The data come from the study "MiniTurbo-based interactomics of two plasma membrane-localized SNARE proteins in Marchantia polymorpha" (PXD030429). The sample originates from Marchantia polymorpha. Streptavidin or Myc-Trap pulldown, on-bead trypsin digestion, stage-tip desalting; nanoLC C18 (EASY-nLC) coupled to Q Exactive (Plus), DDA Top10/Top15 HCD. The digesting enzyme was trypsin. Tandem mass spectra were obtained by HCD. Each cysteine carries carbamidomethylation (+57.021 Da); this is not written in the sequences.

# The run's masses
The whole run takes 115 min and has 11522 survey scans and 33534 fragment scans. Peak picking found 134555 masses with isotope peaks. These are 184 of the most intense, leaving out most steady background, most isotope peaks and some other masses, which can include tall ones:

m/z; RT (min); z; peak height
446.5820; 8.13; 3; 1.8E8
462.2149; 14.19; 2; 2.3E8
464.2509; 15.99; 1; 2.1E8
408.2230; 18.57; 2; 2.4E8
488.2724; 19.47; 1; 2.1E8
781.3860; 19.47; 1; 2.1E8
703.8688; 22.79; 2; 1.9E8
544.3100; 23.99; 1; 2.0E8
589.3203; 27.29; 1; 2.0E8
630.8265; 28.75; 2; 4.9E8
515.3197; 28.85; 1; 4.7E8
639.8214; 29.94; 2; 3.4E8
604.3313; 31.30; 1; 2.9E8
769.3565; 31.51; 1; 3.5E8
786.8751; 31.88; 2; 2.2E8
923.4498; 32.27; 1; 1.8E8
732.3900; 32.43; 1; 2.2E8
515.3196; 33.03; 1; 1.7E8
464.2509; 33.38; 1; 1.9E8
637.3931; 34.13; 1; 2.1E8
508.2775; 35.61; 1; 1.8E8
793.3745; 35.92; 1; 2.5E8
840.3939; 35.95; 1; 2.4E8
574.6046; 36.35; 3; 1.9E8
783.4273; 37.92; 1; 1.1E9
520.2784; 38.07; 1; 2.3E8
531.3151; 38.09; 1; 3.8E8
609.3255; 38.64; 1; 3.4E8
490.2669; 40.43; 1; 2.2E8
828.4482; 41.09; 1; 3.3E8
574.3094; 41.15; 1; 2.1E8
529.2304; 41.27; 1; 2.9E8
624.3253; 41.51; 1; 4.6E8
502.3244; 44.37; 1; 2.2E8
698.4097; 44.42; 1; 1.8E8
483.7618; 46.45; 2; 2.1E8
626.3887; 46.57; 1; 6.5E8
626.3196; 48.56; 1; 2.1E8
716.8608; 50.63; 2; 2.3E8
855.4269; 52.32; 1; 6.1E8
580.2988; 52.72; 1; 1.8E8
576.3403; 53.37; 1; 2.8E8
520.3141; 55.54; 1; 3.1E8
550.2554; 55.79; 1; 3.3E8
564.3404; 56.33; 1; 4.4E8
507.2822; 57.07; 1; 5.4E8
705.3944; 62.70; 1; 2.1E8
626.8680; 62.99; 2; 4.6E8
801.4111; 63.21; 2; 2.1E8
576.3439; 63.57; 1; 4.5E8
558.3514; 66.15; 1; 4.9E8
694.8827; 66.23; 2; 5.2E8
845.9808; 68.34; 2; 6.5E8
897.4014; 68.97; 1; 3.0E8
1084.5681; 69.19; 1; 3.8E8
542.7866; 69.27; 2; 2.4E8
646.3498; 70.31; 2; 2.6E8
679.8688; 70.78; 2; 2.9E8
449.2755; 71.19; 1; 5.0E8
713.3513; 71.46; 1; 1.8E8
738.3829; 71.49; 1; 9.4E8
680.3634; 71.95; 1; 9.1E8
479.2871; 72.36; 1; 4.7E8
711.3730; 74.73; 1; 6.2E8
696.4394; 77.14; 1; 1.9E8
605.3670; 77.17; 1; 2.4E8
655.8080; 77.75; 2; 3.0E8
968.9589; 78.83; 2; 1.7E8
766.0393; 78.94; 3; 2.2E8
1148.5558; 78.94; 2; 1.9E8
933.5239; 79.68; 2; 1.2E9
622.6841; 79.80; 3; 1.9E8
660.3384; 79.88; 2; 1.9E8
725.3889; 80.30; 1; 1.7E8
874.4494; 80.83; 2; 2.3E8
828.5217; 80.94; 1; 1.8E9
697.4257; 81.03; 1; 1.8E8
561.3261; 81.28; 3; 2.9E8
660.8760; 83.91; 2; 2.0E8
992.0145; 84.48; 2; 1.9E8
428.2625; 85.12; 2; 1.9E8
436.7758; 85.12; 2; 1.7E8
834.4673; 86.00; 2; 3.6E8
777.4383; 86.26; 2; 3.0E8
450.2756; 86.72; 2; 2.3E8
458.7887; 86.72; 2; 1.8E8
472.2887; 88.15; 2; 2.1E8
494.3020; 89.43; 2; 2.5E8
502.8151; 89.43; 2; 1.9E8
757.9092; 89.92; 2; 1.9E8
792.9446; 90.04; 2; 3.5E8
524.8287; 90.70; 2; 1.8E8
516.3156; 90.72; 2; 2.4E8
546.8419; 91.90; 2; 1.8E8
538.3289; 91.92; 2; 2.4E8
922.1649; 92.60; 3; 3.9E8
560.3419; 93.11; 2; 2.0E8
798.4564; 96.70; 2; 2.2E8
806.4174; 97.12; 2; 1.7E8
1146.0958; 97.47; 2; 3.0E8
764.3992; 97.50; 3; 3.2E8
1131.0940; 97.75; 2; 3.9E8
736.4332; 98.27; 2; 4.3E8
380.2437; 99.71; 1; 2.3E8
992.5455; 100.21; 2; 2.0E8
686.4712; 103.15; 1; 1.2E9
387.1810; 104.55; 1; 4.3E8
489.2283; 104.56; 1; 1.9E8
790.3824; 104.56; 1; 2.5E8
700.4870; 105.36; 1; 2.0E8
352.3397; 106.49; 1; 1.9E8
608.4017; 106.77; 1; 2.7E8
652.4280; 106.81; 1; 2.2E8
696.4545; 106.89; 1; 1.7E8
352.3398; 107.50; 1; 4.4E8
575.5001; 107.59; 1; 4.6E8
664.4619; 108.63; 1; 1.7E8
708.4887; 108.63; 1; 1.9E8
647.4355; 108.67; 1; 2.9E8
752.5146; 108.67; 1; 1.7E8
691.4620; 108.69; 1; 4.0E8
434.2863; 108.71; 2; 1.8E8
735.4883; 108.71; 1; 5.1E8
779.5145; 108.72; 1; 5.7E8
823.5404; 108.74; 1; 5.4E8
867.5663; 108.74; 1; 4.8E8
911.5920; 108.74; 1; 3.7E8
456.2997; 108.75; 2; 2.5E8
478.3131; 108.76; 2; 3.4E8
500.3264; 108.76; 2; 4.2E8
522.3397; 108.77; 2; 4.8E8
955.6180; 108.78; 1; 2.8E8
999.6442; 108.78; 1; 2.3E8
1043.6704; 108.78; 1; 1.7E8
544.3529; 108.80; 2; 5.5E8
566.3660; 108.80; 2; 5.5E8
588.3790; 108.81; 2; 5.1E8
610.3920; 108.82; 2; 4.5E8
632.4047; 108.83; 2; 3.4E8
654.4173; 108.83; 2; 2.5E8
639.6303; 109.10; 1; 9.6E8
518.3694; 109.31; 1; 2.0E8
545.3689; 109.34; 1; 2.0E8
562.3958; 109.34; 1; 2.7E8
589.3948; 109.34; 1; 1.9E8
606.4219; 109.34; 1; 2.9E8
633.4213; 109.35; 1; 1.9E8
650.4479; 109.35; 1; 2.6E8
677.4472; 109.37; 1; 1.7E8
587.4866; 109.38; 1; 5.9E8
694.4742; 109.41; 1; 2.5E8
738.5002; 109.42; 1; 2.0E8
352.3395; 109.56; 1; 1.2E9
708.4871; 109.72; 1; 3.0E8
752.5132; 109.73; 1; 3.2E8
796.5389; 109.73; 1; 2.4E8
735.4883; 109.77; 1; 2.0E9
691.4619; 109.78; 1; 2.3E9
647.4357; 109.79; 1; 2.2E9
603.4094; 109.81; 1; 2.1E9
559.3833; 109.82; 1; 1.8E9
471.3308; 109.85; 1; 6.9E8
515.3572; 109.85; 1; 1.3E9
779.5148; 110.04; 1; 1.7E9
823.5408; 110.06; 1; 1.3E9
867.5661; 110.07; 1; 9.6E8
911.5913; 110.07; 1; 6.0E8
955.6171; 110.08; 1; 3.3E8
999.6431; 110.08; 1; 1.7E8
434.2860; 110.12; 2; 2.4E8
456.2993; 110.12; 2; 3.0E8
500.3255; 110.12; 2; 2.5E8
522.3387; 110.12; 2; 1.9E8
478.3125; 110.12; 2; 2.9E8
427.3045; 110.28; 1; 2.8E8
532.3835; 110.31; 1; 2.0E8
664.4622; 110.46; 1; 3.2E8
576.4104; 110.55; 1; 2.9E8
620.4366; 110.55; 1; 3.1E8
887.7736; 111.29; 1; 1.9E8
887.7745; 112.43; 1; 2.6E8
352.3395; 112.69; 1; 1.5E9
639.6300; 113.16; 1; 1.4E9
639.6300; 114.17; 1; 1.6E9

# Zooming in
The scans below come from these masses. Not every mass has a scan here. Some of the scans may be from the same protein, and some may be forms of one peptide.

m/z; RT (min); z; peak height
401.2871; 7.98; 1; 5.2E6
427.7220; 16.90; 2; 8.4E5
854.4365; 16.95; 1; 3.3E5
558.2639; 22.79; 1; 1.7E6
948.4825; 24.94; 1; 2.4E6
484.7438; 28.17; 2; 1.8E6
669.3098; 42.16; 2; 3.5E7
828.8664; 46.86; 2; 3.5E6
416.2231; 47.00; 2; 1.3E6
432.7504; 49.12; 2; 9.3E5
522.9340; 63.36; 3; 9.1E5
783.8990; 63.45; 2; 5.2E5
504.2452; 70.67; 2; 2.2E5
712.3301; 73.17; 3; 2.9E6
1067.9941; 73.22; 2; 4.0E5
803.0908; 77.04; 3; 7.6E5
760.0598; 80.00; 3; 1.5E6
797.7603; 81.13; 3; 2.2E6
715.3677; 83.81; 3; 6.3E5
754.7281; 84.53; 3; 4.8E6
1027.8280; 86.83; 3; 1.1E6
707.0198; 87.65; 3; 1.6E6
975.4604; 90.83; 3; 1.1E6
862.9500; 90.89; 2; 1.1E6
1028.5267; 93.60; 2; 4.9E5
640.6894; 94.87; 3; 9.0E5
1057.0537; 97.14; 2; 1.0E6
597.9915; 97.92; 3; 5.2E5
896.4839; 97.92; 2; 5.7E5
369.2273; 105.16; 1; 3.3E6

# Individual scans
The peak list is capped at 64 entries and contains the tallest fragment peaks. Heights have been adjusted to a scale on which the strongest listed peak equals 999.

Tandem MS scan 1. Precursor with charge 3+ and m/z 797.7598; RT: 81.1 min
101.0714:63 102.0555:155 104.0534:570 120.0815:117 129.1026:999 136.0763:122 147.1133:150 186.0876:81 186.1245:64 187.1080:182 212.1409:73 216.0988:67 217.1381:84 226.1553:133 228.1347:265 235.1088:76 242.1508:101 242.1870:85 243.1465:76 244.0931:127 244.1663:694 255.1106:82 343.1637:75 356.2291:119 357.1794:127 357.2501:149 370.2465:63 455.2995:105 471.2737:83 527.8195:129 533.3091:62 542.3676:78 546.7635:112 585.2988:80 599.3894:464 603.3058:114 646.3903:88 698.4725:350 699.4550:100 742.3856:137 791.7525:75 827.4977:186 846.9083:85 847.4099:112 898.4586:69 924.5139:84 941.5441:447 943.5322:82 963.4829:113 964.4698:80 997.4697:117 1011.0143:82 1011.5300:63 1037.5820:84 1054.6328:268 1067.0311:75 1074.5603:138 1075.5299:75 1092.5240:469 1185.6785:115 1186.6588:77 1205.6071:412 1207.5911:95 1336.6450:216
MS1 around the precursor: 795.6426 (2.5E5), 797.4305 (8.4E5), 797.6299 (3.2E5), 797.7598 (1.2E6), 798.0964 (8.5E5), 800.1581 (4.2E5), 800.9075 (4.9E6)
First choice: KLQYLDSDELMLNEVGGKLPK isolated at M+1 (confidence 99%)
Protein: NB-ARC domain-containing protein (Mp_4g22030, A0AAF6BCH4)
Peaks accounted for: {"129.10": "y1-18", "244.17": "y2", "104.05": "immonium M", "1092.52": "b9", "599.39": "y6", "941.54": "y9", "1205.61": "b10", "1054.63": "y10", "228.13": "LN internal", "1336.65": "b11", "827.50": "y8", "102.06": "immonium E", "147.11": "y1", "357.25": "y3", "226.16": "y2-18", "527.82": "y10^2", "244.09": "NE internal", "357.18": "LNE internal", "136.08": "immonium Y", "356.23": "GGKL internal", "1185.68": "y11", "603.31": "b10^2", "963.48": "b8", "847.41": "b14^2 M+1", "546.76": "b9^2", "242.15": "LQ internal", "646.39": "b5", "846.91": "b14^2", "242.19": "b2", "924.51": "y9-17", "471.27": "y9^2", "1011.01": "y18^2", "542.37": "y5", "243.15": "GGK internal", "343.16": "NEV internal", "791.75": "p-17^3", "216.10": "NE-28 internal", "186.12": "GK internal", "101.07": "immonium Q", "370.25": "b3", "533.31": "b4"}

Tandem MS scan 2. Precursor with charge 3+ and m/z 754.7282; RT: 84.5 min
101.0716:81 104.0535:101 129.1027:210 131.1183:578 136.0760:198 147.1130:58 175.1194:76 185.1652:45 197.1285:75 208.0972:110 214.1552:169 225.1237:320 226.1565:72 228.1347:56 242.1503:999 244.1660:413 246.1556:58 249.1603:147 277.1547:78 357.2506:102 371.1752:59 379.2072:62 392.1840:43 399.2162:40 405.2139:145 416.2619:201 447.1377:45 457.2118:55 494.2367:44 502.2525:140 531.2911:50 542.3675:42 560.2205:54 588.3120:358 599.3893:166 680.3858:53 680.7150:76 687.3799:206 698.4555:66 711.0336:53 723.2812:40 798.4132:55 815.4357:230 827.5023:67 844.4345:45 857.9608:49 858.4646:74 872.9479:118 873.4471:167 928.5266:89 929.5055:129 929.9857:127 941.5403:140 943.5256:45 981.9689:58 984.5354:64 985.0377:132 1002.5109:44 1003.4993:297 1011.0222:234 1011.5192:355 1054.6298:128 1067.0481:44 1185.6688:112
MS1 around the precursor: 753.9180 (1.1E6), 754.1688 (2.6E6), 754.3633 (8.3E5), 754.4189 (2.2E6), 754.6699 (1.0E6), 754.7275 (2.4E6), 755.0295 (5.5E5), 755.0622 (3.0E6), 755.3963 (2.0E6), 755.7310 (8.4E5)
First choice: LQYLDSDELMLNEVGGKLPK (confidence 99%)
Protein: NB-ARC domain-containing protein (Mp_4g22030, A0AAF6BCH4)
Peaks accounted for: {"242.15": "b2", "244.17": "y2", "1011.52": "y18^2 M+1", "225.12": "b2-17", "1011.02": "y18^2", "815.44": "y15^2", "129.10": "y1-18", "136.08": "immonium Y", "214.16": "a2", "873.45": "y16^2 M+1", "599.39": "y6", "249.16": "YL-28 internal", "405.21": "b3", "941.54": "y9", "1054.63": "y10", "872.95": "y16^2", "1185.67": "y11", "357.25": "y3", "104.05": "immonium M", "101.07": "immonium Q", "277.15": "YL internal", "226.16": "y2-18", "827.50": "y8", "698.46": "y7", "147.11": "y1", "228.13": "LN internal", "447.14": "DSDE internal", "1002.51": "y18-17^2", "392.18": "YLD internal", "542.37": "y5"}

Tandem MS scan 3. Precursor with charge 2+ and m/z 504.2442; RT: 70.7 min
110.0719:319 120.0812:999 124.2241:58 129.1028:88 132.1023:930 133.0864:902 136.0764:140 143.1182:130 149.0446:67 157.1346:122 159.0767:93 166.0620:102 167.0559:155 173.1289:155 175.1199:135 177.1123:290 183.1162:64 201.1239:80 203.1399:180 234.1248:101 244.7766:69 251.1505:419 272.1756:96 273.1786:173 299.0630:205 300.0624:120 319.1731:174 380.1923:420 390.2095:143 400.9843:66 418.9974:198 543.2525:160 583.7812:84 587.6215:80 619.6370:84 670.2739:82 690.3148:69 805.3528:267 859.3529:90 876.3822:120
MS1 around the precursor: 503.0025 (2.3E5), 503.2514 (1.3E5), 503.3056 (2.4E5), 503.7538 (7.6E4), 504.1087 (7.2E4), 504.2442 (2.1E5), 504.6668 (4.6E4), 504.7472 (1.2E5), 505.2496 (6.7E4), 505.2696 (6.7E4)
First choice: LHEYFDAL (confidence 99%)
Protein: NB-ARC domain-containing protein (Mp_4g22030, A0AAF6BCH4)
Peaks accounted for: {"120.08": "immonium F", "132.10": "y1", "380.19": "b3", "251.15": "b2", "110.07": "immonium H", "805.35": "b6", "203.14": "y2", "543.25": "b4", "136.08": "immonium Y", "876.38": "b7", "690.31": "b5"}

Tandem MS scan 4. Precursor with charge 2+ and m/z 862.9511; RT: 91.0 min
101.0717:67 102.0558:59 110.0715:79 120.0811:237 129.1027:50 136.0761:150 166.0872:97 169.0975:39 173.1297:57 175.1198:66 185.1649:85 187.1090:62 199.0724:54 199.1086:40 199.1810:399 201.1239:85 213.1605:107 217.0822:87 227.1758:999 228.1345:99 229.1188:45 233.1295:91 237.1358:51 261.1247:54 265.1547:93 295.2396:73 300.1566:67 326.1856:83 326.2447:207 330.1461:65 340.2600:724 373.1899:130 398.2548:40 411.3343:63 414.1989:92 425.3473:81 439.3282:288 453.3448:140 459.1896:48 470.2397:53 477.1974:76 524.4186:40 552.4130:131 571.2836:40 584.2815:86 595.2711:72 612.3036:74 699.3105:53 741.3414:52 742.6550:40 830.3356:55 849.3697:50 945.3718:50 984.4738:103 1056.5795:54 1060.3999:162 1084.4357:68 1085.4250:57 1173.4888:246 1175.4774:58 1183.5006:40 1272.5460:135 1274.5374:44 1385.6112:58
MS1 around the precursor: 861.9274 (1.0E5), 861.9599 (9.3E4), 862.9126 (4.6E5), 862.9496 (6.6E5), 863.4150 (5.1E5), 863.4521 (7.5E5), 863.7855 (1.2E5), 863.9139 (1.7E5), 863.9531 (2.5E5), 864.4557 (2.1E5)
First choice: ILLLVLDDMDNGSHVA (confidence 99%)
Protein: NB-ARC domain-containing protein (Mp_4g22030, A0AAF6BCH4)
Peaks accounted for: {"227.18": "b2", "340.26": "b3", "199.18": "a2", "439.33": "LLLV internal", "1173.49": "y11", "326.24": "LLV internal", "1060.40": "y10", "453.34": "b4", "1272.55": "y12", "552.41": "b5", "213.16": "LV internal", "584.28": "y6", "185.16": "LV-28 internal", "201.12": "LD-28 internal", "326.19": "y3", "425.35": "a4", "110.07": "immonium H", "830.34": "y8", "470.24": "y5", "699.31": "y7", "741.34": "y14-17^2", "237.14": "HV internal", "945.37": "y9", "229.12": "LD internal", "524.42": "a5"}

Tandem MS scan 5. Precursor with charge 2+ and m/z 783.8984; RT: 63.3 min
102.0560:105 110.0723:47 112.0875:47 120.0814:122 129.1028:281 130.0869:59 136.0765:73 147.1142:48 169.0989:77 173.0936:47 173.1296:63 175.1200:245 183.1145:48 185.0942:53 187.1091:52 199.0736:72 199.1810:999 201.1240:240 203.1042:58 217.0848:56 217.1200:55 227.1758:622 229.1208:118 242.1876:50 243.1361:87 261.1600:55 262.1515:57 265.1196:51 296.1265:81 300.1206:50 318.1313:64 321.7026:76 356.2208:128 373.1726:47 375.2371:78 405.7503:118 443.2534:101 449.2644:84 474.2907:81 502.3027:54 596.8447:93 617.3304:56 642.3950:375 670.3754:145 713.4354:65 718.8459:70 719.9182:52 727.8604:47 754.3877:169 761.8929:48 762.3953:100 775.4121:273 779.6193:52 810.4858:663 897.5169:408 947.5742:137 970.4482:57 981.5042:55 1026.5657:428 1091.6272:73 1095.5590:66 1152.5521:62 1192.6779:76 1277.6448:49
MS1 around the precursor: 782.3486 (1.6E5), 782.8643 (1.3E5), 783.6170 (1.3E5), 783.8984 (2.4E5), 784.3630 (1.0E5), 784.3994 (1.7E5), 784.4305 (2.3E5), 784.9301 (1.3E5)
First choice: LSGDVNNLHDLVDR (confidence 90%)
Protein: NB-ARC domain-containing protein (Mp_4g22030, A0AAF6BCH4)
Peaks accounted for: {"175.12": "y1", "201.12": "b2", "754.39": "y6", "718.85": "y13-17^2", "1095.56": "y9", "173.13": "a2", "617.33": "y5", "981.50": "y8", "502.30": "y4", "1277.64": "b12", "183.11": "b2-18", "112.09": "immonium R-17", "110.07": "immonium H", "373.17": "b4"}

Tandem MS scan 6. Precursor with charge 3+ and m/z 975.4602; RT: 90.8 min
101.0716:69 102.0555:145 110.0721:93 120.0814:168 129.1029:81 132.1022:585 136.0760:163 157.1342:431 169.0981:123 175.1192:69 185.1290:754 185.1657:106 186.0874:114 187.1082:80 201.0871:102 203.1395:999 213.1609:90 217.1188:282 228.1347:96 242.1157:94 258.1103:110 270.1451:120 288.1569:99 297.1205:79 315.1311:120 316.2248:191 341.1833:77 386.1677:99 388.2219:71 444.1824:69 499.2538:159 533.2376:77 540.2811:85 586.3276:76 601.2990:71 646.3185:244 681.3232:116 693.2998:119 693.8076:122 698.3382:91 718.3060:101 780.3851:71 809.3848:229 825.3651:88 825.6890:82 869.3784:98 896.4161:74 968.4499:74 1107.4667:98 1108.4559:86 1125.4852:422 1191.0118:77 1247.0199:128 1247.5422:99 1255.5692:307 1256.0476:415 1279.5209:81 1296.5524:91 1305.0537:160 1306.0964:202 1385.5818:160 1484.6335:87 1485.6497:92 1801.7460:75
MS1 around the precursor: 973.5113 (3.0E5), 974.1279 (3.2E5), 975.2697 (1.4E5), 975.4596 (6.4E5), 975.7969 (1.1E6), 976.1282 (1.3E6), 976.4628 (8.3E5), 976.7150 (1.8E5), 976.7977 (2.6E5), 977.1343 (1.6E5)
First choice: IAEGQFYSNDPGSSSTGMATHIEEVIAL (confidence 90%)
Protein: NB-ARC domain-containing protein (Mp_4g22030, A0AAF6BCH4)
Peaks accounted for: {"203.14": "y2", "185.13": "b2", "132.10": "y1", "157.13": "a2", "1125.49": "b10", "646.32": "b6", "809.38": "b7", "1306.10": "y25^2", "316.22": "y3", "120.08": "immonium F", "136.08": "immonium Y", "499.25": "b5", "102.06": "immonium E", "1247.02": "b24-17^2", "315.13": "EGQ internal", "186.09": "GQ internal", "258.11": "AEG internal", "185.17": "VI-28 internal", "201.09": "AE internal", "386.17": "AEGQ internal", "1107.47": "b10-18", "242.12": "PGS internal", "110.07": "immonium H", "1296.55": "b25-17^2", "213.16": "VI internal", "1108.46": "b10-17", "297.12": "EGQ-18 internal", "1191.01": "b23^2", "896.42": "b8", "101.07": "immonium Q"}

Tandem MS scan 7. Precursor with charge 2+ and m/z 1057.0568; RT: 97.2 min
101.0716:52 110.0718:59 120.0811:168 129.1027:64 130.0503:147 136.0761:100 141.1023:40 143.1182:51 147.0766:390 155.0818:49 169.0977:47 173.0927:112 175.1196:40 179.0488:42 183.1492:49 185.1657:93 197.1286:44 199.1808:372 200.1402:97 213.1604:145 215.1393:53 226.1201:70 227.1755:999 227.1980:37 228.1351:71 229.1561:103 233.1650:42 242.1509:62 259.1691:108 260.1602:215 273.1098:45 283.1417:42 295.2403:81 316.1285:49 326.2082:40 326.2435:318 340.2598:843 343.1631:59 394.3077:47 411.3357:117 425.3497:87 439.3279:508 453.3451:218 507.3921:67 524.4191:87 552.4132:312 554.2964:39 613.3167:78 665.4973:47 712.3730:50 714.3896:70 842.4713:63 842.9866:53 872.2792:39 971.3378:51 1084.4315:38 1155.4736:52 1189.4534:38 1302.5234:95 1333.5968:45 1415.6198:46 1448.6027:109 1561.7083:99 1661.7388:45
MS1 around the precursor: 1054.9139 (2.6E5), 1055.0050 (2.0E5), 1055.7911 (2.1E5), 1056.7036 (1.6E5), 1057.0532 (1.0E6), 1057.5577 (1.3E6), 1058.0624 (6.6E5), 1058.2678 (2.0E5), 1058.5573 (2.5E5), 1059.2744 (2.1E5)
Compared with scan 4, the neutral mass is about 388.21 Da heavier. The peaks in common include scan 4's b2, b3, b4 and b5. Shifted by that mass: that scan's y3 to 714.39 (y6 here), y9 to 1333.60 (y12 here), y10 to 1448.60 (y13 here), y11 to 1561.71 (y14 here).
First choice: ILLLVLDDMDNGSHVAFLQ (confidence 99%)
Protein: NB-ARC domain-containing protein (Mp_4g22030, A0AAF6BCH4)
Peaks accounted for: {"227.18": "b2", "340.26": "b3", "439.33": "LLLV internal", "147.08": "y1", "199.18": "a2", "326.24": "LLV internal", "552.41": "b5", "453.35": "b4", "260.16": "y2", "120.08": "immonium F", "130.05": "y1-17", "213.16": "LV internal", "1448.60": "y13", "1561.71": "y14", "185.17": "LV-28 internal", "425.35": "a4", "524.42": "a5", "714.39": "y6", "242.15": "y2-18", "110.07": "immonium H", "101.07": "immonium Q", "665.50": "b6", "1333.60": "y12"}

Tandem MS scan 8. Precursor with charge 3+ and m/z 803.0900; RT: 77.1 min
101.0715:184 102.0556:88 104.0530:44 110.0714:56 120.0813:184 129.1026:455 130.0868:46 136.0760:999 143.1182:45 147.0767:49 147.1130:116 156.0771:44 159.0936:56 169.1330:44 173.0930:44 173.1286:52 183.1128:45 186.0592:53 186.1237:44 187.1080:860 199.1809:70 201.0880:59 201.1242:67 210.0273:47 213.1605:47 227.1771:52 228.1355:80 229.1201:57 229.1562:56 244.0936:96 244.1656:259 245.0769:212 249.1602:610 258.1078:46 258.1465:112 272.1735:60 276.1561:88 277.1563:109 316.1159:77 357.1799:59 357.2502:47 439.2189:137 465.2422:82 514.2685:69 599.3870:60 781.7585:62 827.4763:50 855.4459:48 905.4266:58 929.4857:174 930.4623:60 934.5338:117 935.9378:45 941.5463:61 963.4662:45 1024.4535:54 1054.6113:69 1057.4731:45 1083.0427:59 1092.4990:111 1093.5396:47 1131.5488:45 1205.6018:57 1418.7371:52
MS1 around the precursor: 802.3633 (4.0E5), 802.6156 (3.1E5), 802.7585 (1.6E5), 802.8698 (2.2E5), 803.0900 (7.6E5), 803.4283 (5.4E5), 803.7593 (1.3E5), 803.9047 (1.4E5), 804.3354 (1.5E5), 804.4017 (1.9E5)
First choice: KLQYLDSDELM[Oxidation]LNEVGGKLPK isolated at M+1 (confidence 95%)
Protein: NB-ARC domain-containing protein (Mp_4g22030, A0AAF6BCH4)
Peaks accounted for: {"136.08": "immonium Y", "129.10": "y1-18", "244.17": "y2", "101.07": "immonium Q", "147.11": "y1", "102.06": "immonium E", "1054.61": "y10", "941.55": "y9", "599.39": "y6", "1083.04": "y19^2", "1205.60": "b10", "357.25": "y3", "130.09": "y1-17", "963.47": "b8", "104.05": "immonium M"}

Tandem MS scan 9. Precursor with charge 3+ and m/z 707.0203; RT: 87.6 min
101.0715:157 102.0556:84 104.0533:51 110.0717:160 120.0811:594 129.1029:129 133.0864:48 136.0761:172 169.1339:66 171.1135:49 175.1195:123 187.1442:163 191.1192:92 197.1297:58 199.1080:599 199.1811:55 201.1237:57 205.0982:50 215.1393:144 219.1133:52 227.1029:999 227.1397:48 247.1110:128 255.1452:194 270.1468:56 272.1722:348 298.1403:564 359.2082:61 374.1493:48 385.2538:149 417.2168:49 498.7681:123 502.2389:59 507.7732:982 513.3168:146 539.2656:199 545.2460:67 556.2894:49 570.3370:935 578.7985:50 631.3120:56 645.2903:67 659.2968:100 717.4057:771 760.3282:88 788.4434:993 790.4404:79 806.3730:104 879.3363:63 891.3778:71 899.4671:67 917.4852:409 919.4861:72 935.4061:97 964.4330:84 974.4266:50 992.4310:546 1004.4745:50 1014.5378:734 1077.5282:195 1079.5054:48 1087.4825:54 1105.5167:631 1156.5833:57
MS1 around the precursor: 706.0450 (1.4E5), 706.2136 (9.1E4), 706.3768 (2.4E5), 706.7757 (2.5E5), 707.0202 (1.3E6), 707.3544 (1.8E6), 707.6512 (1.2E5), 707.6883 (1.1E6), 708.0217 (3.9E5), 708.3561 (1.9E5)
First choice: LTFCHFEGLPEAFGQLPR (confidence 99%)
Protein: NB-ARC domain-containing protein (Mp_4g22030, A0AAF6BCH4)
Peaks accounted for: {"227.10": "PE internal", "788.44": "y7", "507.77": "y9^2", "570.34": "y5", "717.41": "y6", "1014.54": "y9", "1105.52": "b9", "199.11": "PE-28 internal", "120.08": "immonium F", "298.14": "PEA internal", "992.43": "b8", "917.49": "y8", "272.17": "y2", "1077.53": "a9", "255.15": "y2-17", "187.14": "a2", "110.07": "immonium H", "101.07": "immonium Q", "385.25": "y3", "513.32": "y4", "215.14": "b2", "175.12": "y1", "498.77": "y9-18^2", "806.37": "b6", "659.30": "b5", "935.41": "b7", "191.12": "AF-28 internal", "102.06": "immonium E", "964.43": "a8", "899.47": "y8-18", "359.21": "y6^2", "197.13": "b2-18", "219.11": "AF internal", "974.43": "b8-18", "205.10": "FG internal", "171.11": "GL internal"}

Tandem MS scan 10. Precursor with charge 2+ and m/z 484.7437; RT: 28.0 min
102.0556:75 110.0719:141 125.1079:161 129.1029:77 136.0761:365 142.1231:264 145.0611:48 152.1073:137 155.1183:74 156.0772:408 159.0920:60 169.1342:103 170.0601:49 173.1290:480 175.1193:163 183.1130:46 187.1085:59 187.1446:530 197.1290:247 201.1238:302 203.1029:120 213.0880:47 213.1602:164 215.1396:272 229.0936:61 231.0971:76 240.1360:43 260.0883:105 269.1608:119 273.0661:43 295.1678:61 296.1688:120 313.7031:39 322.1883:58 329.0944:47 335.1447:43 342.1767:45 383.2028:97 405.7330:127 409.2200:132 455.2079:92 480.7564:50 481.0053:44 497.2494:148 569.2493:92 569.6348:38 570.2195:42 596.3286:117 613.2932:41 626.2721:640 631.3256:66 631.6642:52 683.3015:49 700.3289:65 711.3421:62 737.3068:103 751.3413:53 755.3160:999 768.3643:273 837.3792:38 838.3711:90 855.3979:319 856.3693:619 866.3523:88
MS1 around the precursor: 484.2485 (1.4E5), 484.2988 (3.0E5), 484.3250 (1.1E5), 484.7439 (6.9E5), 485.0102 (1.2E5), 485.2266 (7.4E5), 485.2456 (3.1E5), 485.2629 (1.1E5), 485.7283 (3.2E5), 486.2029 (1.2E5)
Compared with scan 5, the neutral mass is about 598.31 Da lighter. The peaks in common include that scan's b2. Moved by the same mass: scan 5's y6 to 156.08 (y1 here), y8 to 383.20 (y3 here), y9 to 497.25 (y4 here).
First choice: LSGDVNNLH (confidence 99%)
Protein: NB-ARC domain-containing protein (Mp_4g22030, A0AAF6BCH4)
Peaks accounted for: {"173.13": "a2", "156.08": "y1", "855.40": "y8", "201.12": "b2", "768.36": "y7", "497.25": "y4", "110.07": "immonium H", "269.16": "y2", "260.09": "SGD internal", "383.20": "y3", "838.37": "y8-17", "700.33": "b7", "711.34": "y6", "751.34": "y7-17", "683.30": "b7-17", "183.11": "b2-18", "342.18": "NNL internal", "240.14": "b3-18", "837.38": "y8-18"}

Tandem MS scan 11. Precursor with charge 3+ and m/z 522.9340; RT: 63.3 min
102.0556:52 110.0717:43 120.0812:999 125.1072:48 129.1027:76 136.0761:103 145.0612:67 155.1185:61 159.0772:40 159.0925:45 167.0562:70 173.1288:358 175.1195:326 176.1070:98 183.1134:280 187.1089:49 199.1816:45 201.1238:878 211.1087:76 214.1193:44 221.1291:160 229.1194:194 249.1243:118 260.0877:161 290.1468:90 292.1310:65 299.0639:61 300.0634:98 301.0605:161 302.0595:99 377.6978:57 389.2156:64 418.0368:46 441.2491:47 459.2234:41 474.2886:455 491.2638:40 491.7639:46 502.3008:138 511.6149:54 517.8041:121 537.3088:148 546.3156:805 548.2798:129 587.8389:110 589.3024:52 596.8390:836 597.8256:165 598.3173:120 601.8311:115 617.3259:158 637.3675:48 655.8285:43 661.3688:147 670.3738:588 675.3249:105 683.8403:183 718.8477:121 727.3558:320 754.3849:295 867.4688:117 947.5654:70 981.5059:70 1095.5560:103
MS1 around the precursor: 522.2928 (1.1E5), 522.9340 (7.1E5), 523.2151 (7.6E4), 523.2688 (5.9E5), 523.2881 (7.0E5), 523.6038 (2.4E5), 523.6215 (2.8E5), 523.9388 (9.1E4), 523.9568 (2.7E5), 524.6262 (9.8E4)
Same neutral mass as scan 5, in a different charge state and at about the same time. Recurring here: that scan's b2, y1, y4, y5, y6, y8 and y9.
First choice: LSGDVNNLHDLVDR (confidence 99%)
Protein: NB-ARC domain-containing protein (Mp_4g22030, A0AAF6BCH4)
Peaks accounted for: {"201.12": "b2", "173.13": "a2", "175.12": "y1", "727.36": "y13^2", "754.38": "y6", "183.11": "b2-18", "683.84": "y12^2", "260.09": "SGD internal", "617.33": "y5", "502.30": "y4", "548.28": "y9^2", "718.85": "y13-17^2", "867.47": "y7", "675.32": "y12-17^2", "1095.56": "y9", "290.15": "y2", "981.51": "y8", "389.22": "y3", "377.70": "y6^2", "589.30": "y10-17^2", "441.25": "VNNL internal", "491.76": "y8^2 M+1", "110.07": "immonium H", "491.26": "y8^2"}

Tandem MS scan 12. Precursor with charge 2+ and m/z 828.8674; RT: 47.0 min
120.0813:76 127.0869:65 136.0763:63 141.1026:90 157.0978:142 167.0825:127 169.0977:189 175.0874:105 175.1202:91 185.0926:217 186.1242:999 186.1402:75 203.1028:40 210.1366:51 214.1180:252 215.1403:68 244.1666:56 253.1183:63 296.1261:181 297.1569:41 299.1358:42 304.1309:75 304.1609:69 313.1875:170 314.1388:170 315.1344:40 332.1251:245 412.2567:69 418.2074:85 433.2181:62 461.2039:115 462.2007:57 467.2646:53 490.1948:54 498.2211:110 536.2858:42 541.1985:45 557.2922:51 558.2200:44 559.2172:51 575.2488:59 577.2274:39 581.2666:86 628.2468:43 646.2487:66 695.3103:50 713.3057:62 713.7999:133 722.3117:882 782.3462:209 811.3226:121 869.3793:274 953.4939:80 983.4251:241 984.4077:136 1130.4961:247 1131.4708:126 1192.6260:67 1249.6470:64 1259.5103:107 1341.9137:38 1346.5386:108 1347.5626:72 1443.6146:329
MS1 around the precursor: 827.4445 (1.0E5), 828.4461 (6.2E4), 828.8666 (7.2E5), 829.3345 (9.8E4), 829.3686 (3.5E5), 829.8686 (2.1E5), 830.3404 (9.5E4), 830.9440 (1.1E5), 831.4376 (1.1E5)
First choice: NVPSEFNSSNYNER (confidence 99%)
Protein: NB-ARC domain-containing protein (Mp_4g22030, A0AAF6BCH4)
Peaks accounted for: {"186.12": "a2", "722.31": "y12^2", "1443.61": "y12", "869.38": "y7", "214.12": "b2", "1130.50": "y9", "983.43": "y8", "185.09": "PS internal", "782.35": "y6", "157.10": "PS-28 internal", "713.80": "y12-17^2", "167.08": "PS-18 internal", "461.20": "PSEF internal", "1346.54": "y11", "1259.51": "y10", "175.12": "y1", "581.27": "y4", "418.21": "y3", "120.08": "immonium F", "304.16": "y2", "136.08": "immonium Y", "713.31": "y12-18^2", "575.25": "PSEFN internal", "695.31": "y5"}

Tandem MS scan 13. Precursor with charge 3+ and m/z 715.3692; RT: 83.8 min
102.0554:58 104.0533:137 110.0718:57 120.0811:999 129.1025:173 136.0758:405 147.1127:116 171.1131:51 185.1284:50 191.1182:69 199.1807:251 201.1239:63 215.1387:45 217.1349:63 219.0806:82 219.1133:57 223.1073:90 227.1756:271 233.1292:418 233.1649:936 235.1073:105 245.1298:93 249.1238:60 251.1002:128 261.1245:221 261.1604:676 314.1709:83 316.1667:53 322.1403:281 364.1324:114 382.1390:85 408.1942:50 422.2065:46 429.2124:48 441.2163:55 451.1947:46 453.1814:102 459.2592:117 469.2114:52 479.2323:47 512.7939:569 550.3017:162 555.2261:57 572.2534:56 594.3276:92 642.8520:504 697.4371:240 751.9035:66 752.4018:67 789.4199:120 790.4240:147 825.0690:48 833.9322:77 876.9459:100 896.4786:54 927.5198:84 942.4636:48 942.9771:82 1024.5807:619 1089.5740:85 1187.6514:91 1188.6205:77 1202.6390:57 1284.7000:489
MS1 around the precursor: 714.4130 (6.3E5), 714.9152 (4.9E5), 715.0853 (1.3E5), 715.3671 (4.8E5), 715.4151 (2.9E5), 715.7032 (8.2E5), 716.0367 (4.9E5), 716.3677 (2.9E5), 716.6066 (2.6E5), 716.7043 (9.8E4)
First choice: LFMSYAFPYPTEPRPSLK (confidence 99%)
Protein: NB-ARC domain-containing protein (Mp_4g22030, A0AAF6BCH4)
Peaks accounted for: {"120.08": "immonium F", "233.16": "a2", "261.16": "b2", "1024.58": "y9", "512.79": "y9^2", "642.85": "y11^2", "1284.70": "y11", "233.13": "PY-28 internal", "136.08": "immonium Y", "322.14": "SYA internal", "697.44": "y6", "261.12": "PY internal", "129.10": "y1-18", "104.05": "immonium M", "147.11": "y1", "235.11": "YA internal", "453.18": "MSYA internal", "876.95": "y15^2", "245.13": "FP internal", "594.33": "y10^2", "1187.65": "y10", "927.52": "y8", "219.08": "MS internal", "191.12": "AF-28 internal", "752.40": "y13^2 M+1", "751.90": "y13^2", "217.13": "FP-28 internal", "201.12": "SL internal", "102.06": "immonium E", "219.11": "AF internal", "316.17": "AFP internal", "469.21": "SYAF internal", "408.19": "FPY internal", "942.46": "y16^2", "479.23": "b4"}

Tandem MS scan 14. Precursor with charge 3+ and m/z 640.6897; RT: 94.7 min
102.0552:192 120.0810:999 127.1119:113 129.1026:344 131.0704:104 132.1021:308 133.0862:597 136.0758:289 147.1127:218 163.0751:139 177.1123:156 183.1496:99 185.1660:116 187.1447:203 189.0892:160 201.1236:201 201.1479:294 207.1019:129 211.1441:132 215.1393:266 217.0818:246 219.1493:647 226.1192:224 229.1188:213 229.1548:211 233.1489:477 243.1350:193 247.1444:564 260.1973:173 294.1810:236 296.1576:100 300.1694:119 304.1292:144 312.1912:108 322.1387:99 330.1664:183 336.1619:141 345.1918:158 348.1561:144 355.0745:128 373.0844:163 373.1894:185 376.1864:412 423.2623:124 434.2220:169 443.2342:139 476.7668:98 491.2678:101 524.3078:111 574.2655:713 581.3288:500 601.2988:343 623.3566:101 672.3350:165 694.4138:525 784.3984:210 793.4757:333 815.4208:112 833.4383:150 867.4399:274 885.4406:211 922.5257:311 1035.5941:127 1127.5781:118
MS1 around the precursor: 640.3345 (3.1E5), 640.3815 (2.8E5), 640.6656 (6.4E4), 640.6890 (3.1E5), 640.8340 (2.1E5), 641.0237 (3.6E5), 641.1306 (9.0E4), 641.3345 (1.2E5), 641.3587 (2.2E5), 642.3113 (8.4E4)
First choice: KCDGLPLTLEVIGTYLK (confidence 99%)
Protein: NB-ARC domain-containing protein (Mp_4g22030, A0AAF6BCH4)
Peaks accounted for: {"574.27": "b5", "694.41": "y6", "581.33": "y5", "129.10": "y1-18", "793.48": "y7", "922.53": "y8", "136.08": "immonium Y", "867.44": "b8-18", "294.18": "PLT-18 internal", "147.11": "y1", "885.44": "b8", "784.40": "b7", "102.06": "immonium E", "260.20": "y2", "434.22": "b8-18^2", "304.13": "GTY-18 internal", "336.16": "b6^2", "443.23": "b8^2", "423.26": "y3", "1127.58": "b10", "524.31": "y4", "312.19": "PLT internal", "322.14": "GTY internal"}

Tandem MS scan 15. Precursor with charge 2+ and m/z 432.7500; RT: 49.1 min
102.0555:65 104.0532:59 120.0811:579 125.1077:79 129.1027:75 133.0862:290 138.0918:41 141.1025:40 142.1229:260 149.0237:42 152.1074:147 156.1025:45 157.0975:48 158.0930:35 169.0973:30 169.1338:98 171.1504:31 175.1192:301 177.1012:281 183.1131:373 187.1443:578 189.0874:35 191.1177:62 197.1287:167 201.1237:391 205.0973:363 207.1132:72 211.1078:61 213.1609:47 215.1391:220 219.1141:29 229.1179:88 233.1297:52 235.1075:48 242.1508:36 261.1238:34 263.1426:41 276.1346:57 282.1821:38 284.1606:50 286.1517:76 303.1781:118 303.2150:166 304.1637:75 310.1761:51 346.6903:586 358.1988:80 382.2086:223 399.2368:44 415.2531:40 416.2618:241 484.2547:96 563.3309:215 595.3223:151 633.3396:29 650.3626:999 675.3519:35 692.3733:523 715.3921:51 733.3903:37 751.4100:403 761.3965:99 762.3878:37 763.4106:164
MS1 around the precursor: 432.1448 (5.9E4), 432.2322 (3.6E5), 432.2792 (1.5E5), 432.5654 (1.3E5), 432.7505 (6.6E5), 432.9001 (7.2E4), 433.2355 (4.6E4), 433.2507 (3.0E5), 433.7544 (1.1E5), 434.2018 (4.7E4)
First choice: LTSFLQR (confidence 98%)
Protein: NB-ARC domain-containing protein (Mp_4g22030, A0AAF6BCH4)
Peaks accounted for: {"650.36": "y5", "120.08": "immonium F", "187.14": "a2", "751.41": "y6", "175.12": "y1", "416.26": "y3", "215.14": "b2", "563.33": "y4", "197.13": "b2-18", "303.18": "y2", "286.15": "y2-17", "207.11": "SF-28 internal", "284.16": "b3-18", "235.11": "SF internal", "399.24": "y3-17", "242.15": "LQ internal", "158.09": "y1-17", "189.09": "TS internal", "633.34": "y5-17"}

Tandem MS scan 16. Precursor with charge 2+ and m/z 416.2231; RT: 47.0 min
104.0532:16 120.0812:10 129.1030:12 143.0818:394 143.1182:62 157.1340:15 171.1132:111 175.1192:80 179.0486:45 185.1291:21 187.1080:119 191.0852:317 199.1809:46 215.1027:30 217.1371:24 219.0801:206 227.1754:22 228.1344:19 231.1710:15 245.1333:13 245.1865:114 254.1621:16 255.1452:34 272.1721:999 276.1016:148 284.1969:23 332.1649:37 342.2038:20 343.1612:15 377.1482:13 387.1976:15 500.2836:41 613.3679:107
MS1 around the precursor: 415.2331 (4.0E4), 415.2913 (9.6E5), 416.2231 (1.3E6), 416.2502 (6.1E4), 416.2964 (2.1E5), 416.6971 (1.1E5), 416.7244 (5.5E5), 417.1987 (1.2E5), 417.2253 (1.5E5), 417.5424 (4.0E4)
First choice: SMLLDPR (confidence 99%)
Protein: NB-ARC domain-containing protein (Mp_4g22030, A0AAF6BCH4)
Peaks accounted for: {"272.17": "y2", "191.09": "a2", "219.08": "b2", "613.37": "y5", "175.12": "y1", "199.18": "LL-28 internal", "500.28": "y4", "332.16": "b3", "255.15": "y2-17", "217.14": "ML-28 internal", "227.18": "LL internal", "342.20": "LLD internal", "104.05": "immonium M", "254.16": "y2-18", "387.20": "y3", "245.13": "ML internal"}

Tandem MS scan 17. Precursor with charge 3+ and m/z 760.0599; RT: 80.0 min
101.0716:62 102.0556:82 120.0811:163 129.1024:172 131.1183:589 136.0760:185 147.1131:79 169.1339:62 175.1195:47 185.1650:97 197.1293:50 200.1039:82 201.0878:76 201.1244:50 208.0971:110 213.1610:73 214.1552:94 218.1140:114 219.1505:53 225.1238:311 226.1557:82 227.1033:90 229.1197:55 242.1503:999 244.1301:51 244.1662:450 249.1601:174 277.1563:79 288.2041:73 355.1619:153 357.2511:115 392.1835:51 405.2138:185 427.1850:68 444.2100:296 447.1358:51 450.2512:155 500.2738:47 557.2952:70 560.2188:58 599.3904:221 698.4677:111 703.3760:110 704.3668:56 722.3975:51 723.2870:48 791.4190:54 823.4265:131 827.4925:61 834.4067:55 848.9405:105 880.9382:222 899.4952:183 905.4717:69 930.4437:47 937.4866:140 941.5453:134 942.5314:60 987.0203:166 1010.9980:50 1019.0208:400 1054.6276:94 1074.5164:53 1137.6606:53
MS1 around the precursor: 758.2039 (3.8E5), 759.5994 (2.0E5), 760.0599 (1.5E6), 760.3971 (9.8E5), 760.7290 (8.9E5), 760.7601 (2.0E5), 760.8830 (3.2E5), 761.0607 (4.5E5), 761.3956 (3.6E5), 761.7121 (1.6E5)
Compared with scan 2, the neutral mass is about 16.00 Da heavier. Shared peaks include scan 2's y1, y2, y3, y6, y7, y8, y9 and y10. Shifted by that mass, divided by the ion's charge: that scan's y15^2 to 823.43, y16^2 to 880.94, y18^2 to 1019.02.
First choice: LQYLDSDELM[Oxidation]LNEVGGKLPK (confidence 99%)
Protein: NB-ARC domain-containing protein (Mp_4g22030, A0AAF6BCH4)
Peaks accounted for: {"242.15": "b2", "244.17": "y2", "1019.02": "y18^2", "225.12": "b2-17", "880.94": "y16^2", "599.39": "y6", "136.08": "immonium Y", "405.21": "b3", "249.16": "YL-28 internal", "129.10": "y1-18", "987.02": "y18-64^2", "937.49": "y17^2", "941.55": "y9", "823.43": "y15^2", "357.25": "y3", "698.47": "y7", "848.94": "y16-64^2", "1054.63": "y10", "214.16": "a2", "226.16": "y2-18", "102.06": "immonium E", "277.16": "YL internal", "147.11": "y1", "101.07": "immonium Q", "827.49": "y8", "229.12": "LD internal", "1137.66": "y11-64", "447.14": "DSDE internal", "722.40": "y13^2", "392.18": "YLD internal", "201.12": "LD-28 internal"}

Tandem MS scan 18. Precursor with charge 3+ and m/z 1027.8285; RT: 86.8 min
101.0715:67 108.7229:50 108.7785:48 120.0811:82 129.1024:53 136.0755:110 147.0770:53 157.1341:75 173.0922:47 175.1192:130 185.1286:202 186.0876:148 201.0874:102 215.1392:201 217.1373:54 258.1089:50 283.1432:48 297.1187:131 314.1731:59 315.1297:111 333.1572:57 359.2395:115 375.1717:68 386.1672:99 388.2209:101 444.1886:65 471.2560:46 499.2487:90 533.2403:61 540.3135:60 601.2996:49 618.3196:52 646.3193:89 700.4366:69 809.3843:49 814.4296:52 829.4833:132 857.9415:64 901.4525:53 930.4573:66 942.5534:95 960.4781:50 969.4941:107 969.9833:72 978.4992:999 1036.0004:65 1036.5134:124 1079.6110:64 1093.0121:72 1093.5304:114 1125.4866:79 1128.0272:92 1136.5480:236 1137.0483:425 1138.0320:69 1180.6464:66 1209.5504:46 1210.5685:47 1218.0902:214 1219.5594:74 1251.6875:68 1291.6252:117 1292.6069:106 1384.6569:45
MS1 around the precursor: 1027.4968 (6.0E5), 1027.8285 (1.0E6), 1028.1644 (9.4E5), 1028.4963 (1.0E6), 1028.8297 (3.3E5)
First choice: IAEGQFYSNDPGSSSTGMATHIEEVIALR isolated at M+1 (confidence 99%)
Protein: NB-ARC domain-containing protein (Mp_4g22030, A0AAF6BCH4)
Peaks accounted for: {"978.50": "y19^2", "1137.05": "y22^2 M+1", "1136.55": "y22^2", "1218.09": "y23^2", "185.13": "b2", "186.09": "GQ internal", "829.48": "y7", "297.12": "EGQ-18 internal", "175.12": "y1", "1291.63": "y24^2", "359.24": "y3", "315.13": "EGQ internal", "136.08": "immonium Y", "969.49": "y19-18^2", "201.09": "AE internal", "386.17": "AEGQ internal", "942.55": "y8", "1128.03": "y22-17^2", "499.25": "b5", "646.32": "b6", "120.08": "immonium F", "1125.49": "b10", "157.13": "a2", "1093.01": "y21^2", "969.98": "y19-17^2", "700.44": "y6", "1251.69": "y11", "101.07": "immonium Q", "1180.65": "y10", "1036.00": "y20^2", "857.94": "y16^2", "1079.61": "y9", "540.31": "y9^2", "314.17": "b3", "333.16": "GQF internal", "901.45": "y17^2", "814.43": "y15^2", "258.11": "AEG internal", "809.38": "b7", "173.09": "AT internal", "471.26": "a5", "1209.55": "y23-17^2"}

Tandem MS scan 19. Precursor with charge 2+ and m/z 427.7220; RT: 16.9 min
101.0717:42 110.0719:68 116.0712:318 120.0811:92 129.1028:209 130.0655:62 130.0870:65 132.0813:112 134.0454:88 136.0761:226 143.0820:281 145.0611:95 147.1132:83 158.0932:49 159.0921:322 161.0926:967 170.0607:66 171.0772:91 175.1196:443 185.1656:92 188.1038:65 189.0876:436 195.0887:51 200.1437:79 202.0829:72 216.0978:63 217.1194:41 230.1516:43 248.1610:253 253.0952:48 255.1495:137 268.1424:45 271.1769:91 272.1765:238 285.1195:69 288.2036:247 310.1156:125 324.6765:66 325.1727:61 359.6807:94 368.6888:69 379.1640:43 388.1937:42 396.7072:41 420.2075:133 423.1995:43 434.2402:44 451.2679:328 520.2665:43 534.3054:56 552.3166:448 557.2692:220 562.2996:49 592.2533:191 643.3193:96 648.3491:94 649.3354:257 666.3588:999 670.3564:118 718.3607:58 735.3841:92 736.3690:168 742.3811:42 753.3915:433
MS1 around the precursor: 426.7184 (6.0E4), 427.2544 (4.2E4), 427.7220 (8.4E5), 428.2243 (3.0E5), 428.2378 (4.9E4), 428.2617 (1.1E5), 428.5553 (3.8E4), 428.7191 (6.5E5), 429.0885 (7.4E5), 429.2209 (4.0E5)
First choice: TSNTYIR (confidence 98%)
Protein: NB-ARC domain-containing protein (Mp_4g22030, A0AAF6BCH4)
Peaks accounted for: {"666.36": "y5", "161.09": "a2", "552.32": "y4", "175.12": "y1", "189.09": "b2", "753.39": "y6", "451.27": "y3", "649.34": "y5-17", "288.20": "y2", "136.08": "immonium Y", "736.37": "y6-17", "648.35": "y5-18", "735.38": "y6-18", "171.08": "b2-18", "271.18": "y2-17", "202.08": "SN internal", "285.12": "b3-18", "368.69": "y6-17^2", "324.68": "y5-18^2", "188.10": "NT-28 internal", "216.10": "NT internal", "325.17": "y5-17^2", "534.31": "y4-18", "158.09": "y1-17", "434.24": "y3-17", "379.16": "NTY internal"}

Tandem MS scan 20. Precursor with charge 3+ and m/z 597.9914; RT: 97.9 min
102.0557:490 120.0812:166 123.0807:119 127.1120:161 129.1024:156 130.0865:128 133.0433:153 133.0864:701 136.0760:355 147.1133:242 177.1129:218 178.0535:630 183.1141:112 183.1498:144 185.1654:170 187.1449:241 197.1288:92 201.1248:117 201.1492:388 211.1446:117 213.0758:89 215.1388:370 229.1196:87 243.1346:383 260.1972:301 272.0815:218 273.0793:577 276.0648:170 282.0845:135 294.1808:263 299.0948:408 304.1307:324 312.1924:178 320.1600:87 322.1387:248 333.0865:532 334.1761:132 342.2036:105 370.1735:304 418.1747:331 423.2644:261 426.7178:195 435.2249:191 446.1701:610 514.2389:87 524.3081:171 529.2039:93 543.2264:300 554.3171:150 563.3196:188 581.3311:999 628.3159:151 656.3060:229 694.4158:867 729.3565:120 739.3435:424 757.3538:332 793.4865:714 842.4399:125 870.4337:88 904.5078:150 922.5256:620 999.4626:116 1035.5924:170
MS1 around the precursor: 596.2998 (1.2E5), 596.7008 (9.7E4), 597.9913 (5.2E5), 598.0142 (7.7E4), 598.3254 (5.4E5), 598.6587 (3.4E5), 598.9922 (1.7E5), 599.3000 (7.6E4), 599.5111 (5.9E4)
Compared with scan 14, this peptide measures about 128.09 Da lighter. Recurring here: scan 14's y1, y2, y3, y4, y5, y6, y7 and y8. Moved by the same mass: that scan's b5 to 446.17 (b4 here), b7 to 656.31 (b6 here), b8 to 757.35 (b7 here).
First choice: CDGLPLTLEVIGTYLK (confidence 99%)
Protein: NB-ARC domain-containing protein (Mp_4g22030, A0AAF6BCH4)
Peaks accounted for: {"581.33": "y5", "694.42": "y6", "793.49": "y7", "922.53": "y8", "446.17": "b4", "333.09": "b3", "102.06": "immonium E", "739.34": "b7-18", "243.13": "LE internal", "215.14": "LT internal", "136.08": "immonium Y", "757.35": "b7", "418.17": "a4", "304.13": "GTY-18 internal", "260.20": "y2", "543.23": "b5", "294.18": "PLT-18 internal", "423.26": "y3", "322.14": "GTY internal", "147.11": "y1", "187.14": "LT-28 internal", "656.31": "b6", "435.22": "IGTY internal", "563.32": "y5-18", "312.19": "PLT internal", "524.31": "y4", "276.06": "b2", "1035.59": "y9", "129.10": "y1-18", "133.04": "a1", "628.32": "a6", "554.32": "PLTLE internal", "904.51": "y8-18", "183.15": "LP-28 internal", "130.09": "y1-17", "842.44": "a8", "729.36": "a7", "201.12": "EV-28 internal", "211.14": "LP internal", "342.20": "LEV internal", "197.13": "LT-18 internal", "870.43": "b8", "229.12": "EV internal"}

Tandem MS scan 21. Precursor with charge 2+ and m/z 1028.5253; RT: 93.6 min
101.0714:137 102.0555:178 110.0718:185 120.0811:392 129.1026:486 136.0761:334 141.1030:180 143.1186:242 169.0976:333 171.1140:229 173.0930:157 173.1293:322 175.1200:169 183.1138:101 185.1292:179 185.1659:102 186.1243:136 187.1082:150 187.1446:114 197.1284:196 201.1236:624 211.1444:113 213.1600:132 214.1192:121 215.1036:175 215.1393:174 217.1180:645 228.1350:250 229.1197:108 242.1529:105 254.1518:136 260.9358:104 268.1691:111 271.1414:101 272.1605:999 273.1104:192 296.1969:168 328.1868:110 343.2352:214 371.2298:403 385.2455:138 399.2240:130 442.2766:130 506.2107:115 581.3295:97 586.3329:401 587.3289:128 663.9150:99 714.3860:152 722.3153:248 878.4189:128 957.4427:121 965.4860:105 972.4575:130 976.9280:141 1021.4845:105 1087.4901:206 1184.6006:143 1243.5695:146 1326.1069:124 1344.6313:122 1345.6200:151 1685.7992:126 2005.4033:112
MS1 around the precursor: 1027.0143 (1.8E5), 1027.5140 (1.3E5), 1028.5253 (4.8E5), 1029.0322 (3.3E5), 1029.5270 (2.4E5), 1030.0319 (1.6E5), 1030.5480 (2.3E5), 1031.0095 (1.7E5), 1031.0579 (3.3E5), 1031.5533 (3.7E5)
First choice: SLAVLDLTGVDLHPTCFPT (confidence 99%)
Protein: NB-ARC domain-containing protein (Mp_4g22030, A0AAF6BCH4)
Peaks accounted for: {"272.16": "b3", "217.12": "y2", "201.12": "b2", "371.23": "b4", "120.08": "immonium F", "173.13": "a2", "722.32": "y6", "143.12": "AV-28 internal", "171.11": "AV internal", "343.24": "a4", "1087.49": "y9", "197.13": "LT-18 internal", "110.07": "immonium H", "185.13": "LA internal", "102.06": "y1-18", "215.10": "VD internal", "215.14": "LT internal", "187.11": "VD-28 internal", "1243.57": "y11", "254.15": "b3-18", "213.16": "VL internal", "972.46": "y8", "399.22": "AVLD internal", "1685.80": "y15", "1344.63": "y12", "506.21": "y4-18", "187.14": "LT-28 internal", "328.19": "VLD internal", "229.12": "LD internal", "185.17": "VL-28 internal", "183.11": "b2-18", "581.33": "b6-18"}

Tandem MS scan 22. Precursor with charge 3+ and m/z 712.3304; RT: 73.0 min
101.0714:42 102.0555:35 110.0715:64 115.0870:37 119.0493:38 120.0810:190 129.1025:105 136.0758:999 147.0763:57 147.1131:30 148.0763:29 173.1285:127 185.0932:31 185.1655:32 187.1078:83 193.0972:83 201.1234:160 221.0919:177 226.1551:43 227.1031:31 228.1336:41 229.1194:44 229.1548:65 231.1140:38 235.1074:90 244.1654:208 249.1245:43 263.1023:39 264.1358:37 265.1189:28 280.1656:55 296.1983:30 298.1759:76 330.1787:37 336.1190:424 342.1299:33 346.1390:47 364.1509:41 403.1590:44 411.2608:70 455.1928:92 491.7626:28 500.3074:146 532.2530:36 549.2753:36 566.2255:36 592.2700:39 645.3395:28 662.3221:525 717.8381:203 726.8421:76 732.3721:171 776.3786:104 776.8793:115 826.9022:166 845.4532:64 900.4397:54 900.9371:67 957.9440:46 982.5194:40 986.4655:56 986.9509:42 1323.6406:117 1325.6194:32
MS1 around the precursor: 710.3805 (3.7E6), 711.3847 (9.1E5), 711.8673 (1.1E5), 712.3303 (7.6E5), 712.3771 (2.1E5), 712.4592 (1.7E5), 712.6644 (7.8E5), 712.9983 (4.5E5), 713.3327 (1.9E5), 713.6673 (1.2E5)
First choice: YGDFTVEPEDHISLCQPK (confidence 99%)
Protein: NB-ARC domain-containing protein (Mp_4g22030, A0AAF6BCH4)
Peaks accounted for: {"136.08": "immonium Y", "662.32": "y11^2", "336.12": "b3", "244.17": "y2", "717.84": "y12-18^2", "120.08": "immonium F", "221.09": "b2", "732.37": "y6", "826.90": "y14^2", "201.12": "TV internal", "173.13": "TV-28 internal", "1323.64": "y11", "776.88": "y13^2 M+1", "129.10": "y1-18", "776.38": "y13^2", "235.11": "DF-28 internal", "193.10": "a2", "726.84": "y12^2", "900.94": "y15^2 M+1", "845.45": "y7", "110.07": "immonium H", "986.47": "y17^2", "900.44": "y15^2", "346.14": "DFT-18 internal", "957.94": "y16^2", "229.12": "VE internal", "249.12": "FT internal", "226.16": "y2-18", "101.07": "immonium Q", "364.15": "DFT internal", "982.52": "y8", "263.10": "DF internal", "592.27": "PEDHI internal", "231.11": "FT-18 internal", "532.25": "y4", "549.28": "y9^2", "566.23": "b5-18", "102.06": "immonium E", "342.13": "PED internal", "227.10": "EP internal", "147.11": "y1", "645.34": "y5", "491.76": "y8^2"}

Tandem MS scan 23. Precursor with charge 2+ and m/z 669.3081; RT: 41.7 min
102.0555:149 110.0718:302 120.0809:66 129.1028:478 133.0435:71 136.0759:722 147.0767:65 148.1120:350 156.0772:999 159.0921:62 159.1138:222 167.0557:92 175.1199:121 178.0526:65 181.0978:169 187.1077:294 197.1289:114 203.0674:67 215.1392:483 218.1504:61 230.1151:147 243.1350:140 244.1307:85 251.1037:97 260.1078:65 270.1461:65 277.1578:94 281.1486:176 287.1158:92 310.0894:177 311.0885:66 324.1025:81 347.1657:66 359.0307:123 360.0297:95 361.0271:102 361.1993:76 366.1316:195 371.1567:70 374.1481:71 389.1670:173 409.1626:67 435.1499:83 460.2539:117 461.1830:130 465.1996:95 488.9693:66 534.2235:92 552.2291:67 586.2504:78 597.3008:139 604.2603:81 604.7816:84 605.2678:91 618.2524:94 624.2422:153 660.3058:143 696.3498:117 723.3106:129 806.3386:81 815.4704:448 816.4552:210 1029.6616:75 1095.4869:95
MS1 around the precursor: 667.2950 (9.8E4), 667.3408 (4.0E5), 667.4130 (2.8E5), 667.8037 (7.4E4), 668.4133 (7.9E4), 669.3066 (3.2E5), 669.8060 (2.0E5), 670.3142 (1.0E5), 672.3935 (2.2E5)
First choice: EIEDKVYSSMH (confidence 99%)
Protein: NB-ARC domain-containing protein (Mp_4g22030, A0AAF6BCH4)
Peaks accounted for: {"156.08": "y1", "136.08": "immonium Y", "215.14": "a2", "110.07": "immonium H", "624.24": "y5", "102.06": "a1", "660.31": "p-18^2", "243.14": "b2", "461.18": "y4", "723.31": "y6", "696.35": "b6-18", "1095.49": "y9", "287.12": "y2", "604.78": "y10^2", "374.15": "y3"}

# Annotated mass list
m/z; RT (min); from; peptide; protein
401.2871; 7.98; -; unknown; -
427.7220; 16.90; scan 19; TSNTYIR; NB-ARC domain-containing protein (A0AAF6BCH4)
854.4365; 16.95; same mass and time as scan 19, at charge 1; TSNTYIR; NB-ARC domain-containing protein (A0AAF6BCH4)
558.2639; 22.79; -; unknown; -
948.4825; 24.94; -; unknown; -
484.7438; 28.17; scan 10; LSGDVNNLH; NB-ARC domain-containing protein (A0AAF6BCH4)
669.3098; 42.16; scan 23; EIEDKVYSSMH; NB-ARC domain-containing protein (A0AAF6BCH4)
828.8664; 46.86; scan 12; NVPSEFNSSNYNER; NB-ARC domain-containing protein (A0AAF6BCH4)
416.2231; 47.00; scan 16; SMLLDPR; NB-ARC domain-containing protein (A0AAF6BCH4)
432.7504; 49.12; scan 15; LTSFLQR; NB-ARC domain-containing protein (A0AAF6BCH4)
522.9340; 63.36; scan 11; LSGDVNNLHDLVDR; NB-ARC domain-containing protein (A0AAF6BCH4)
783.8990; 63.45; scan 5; LSGDVNNLHDLVDR; NB-ARC domain-containing protein (A0AAF6BCH4)
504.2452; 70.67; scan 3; LHEYFDAL; NB-ARC domain-containing protein (A0AAF6BCH4)
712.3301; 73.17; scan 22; YGDFTVEPEDHISLCQPK; NB-ARC domain-containing protein (A0AAF6BCH4)
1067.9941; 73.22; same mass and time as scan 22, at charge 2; YGDFTVEPEDHISLCQPK; NB-ARC domain-containing protein (A0AAF6BCH4)
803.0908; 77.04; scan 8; KLQYLDSDELM[Oxidation]LNEVGGKLPK isolated at M+1; NB-ARC domain-containing protein (A0AAF6BCH4)
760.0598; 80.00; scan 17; LQYLDSDELM[Oxidation]LNEVGGKLPK; NB-ARC domain-containing protein (A0AAF6BCH4)
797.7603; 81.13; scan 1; KLQYLDSDELMLNEVGGKLPK isolated at M+1; NB-ARC domain-containing protein (A0AAF6BCH4)
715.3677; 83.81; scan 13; LFMSYAFPYPTEPRPSLK; NB-ARC domain-containing protein (A0AAF6BCH4)
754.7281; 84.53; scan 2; LQYLDSDELMLNEVGGKLPK; NB-ARC domain-containing protein (A0AAF6BCH4)
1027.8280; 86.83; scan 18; IAEGQFYSNDPGSSSTGMATHIEEVIALR isolated at M+1; NB-ARC domain-containing protein (A0AAF6BCH4)
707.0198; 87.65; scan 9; LTFCHFEGLPEAFGQLPR; NB-ARC domain-containing protein (A0AAF6BCH4)
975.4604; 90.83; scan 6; IAEGQFYSNDPGSSSTGMATHIEEVIAL; NB-ARC domain-containing protein (A0AAF6BCH4)
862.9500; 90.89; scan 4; ILLLVLDDMDNGSHVA; NB-ARC domain-containing protein (A0AAF6BCH4)
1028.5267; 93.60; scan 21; SLAVLDLTGVDLHPTCFPT; NB-ARC domain-containing protein (A0AAF6BCH4)
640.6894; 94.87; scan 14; KCDGLPLTLEVIGTYLK; NB-ARC domain-containing protein (A0AAF6BCH4)
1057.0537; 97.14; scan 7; ILLLVLDDMDNGSHVAFLQ; NB-ARC domain-containing protein (A0AAF6BCH4)
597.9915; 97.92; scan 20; CDGLPLTLEVIGTYLK; NB-ARC domain-containing protein (A0AAF6BCH4)
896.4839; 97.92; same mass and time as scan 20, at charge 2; CDGLPLTLEVIGTYLK; NB-ARC domain-containing protein (A0AAF6BCH4)
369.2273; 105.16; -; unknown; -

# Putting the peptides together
- Scans 1, 2, 3, 4, 5, 6, 7, 8, 9, 10, 11, 12, 13, 14, 15, 16, 17, 18, 19, 20, 21, 22 and 23: 20 peptides of NB-ARC domain-containing protein (Mp_4g22030, A0AAF6BCH4). These scans cover residues 203-210, 254-271, 274-287, 372-382, 404-422, 466-483, 492-508, 635-677, 681-687, 694-714, 721-734, 739-757 and 777-794 of its 1060 residues.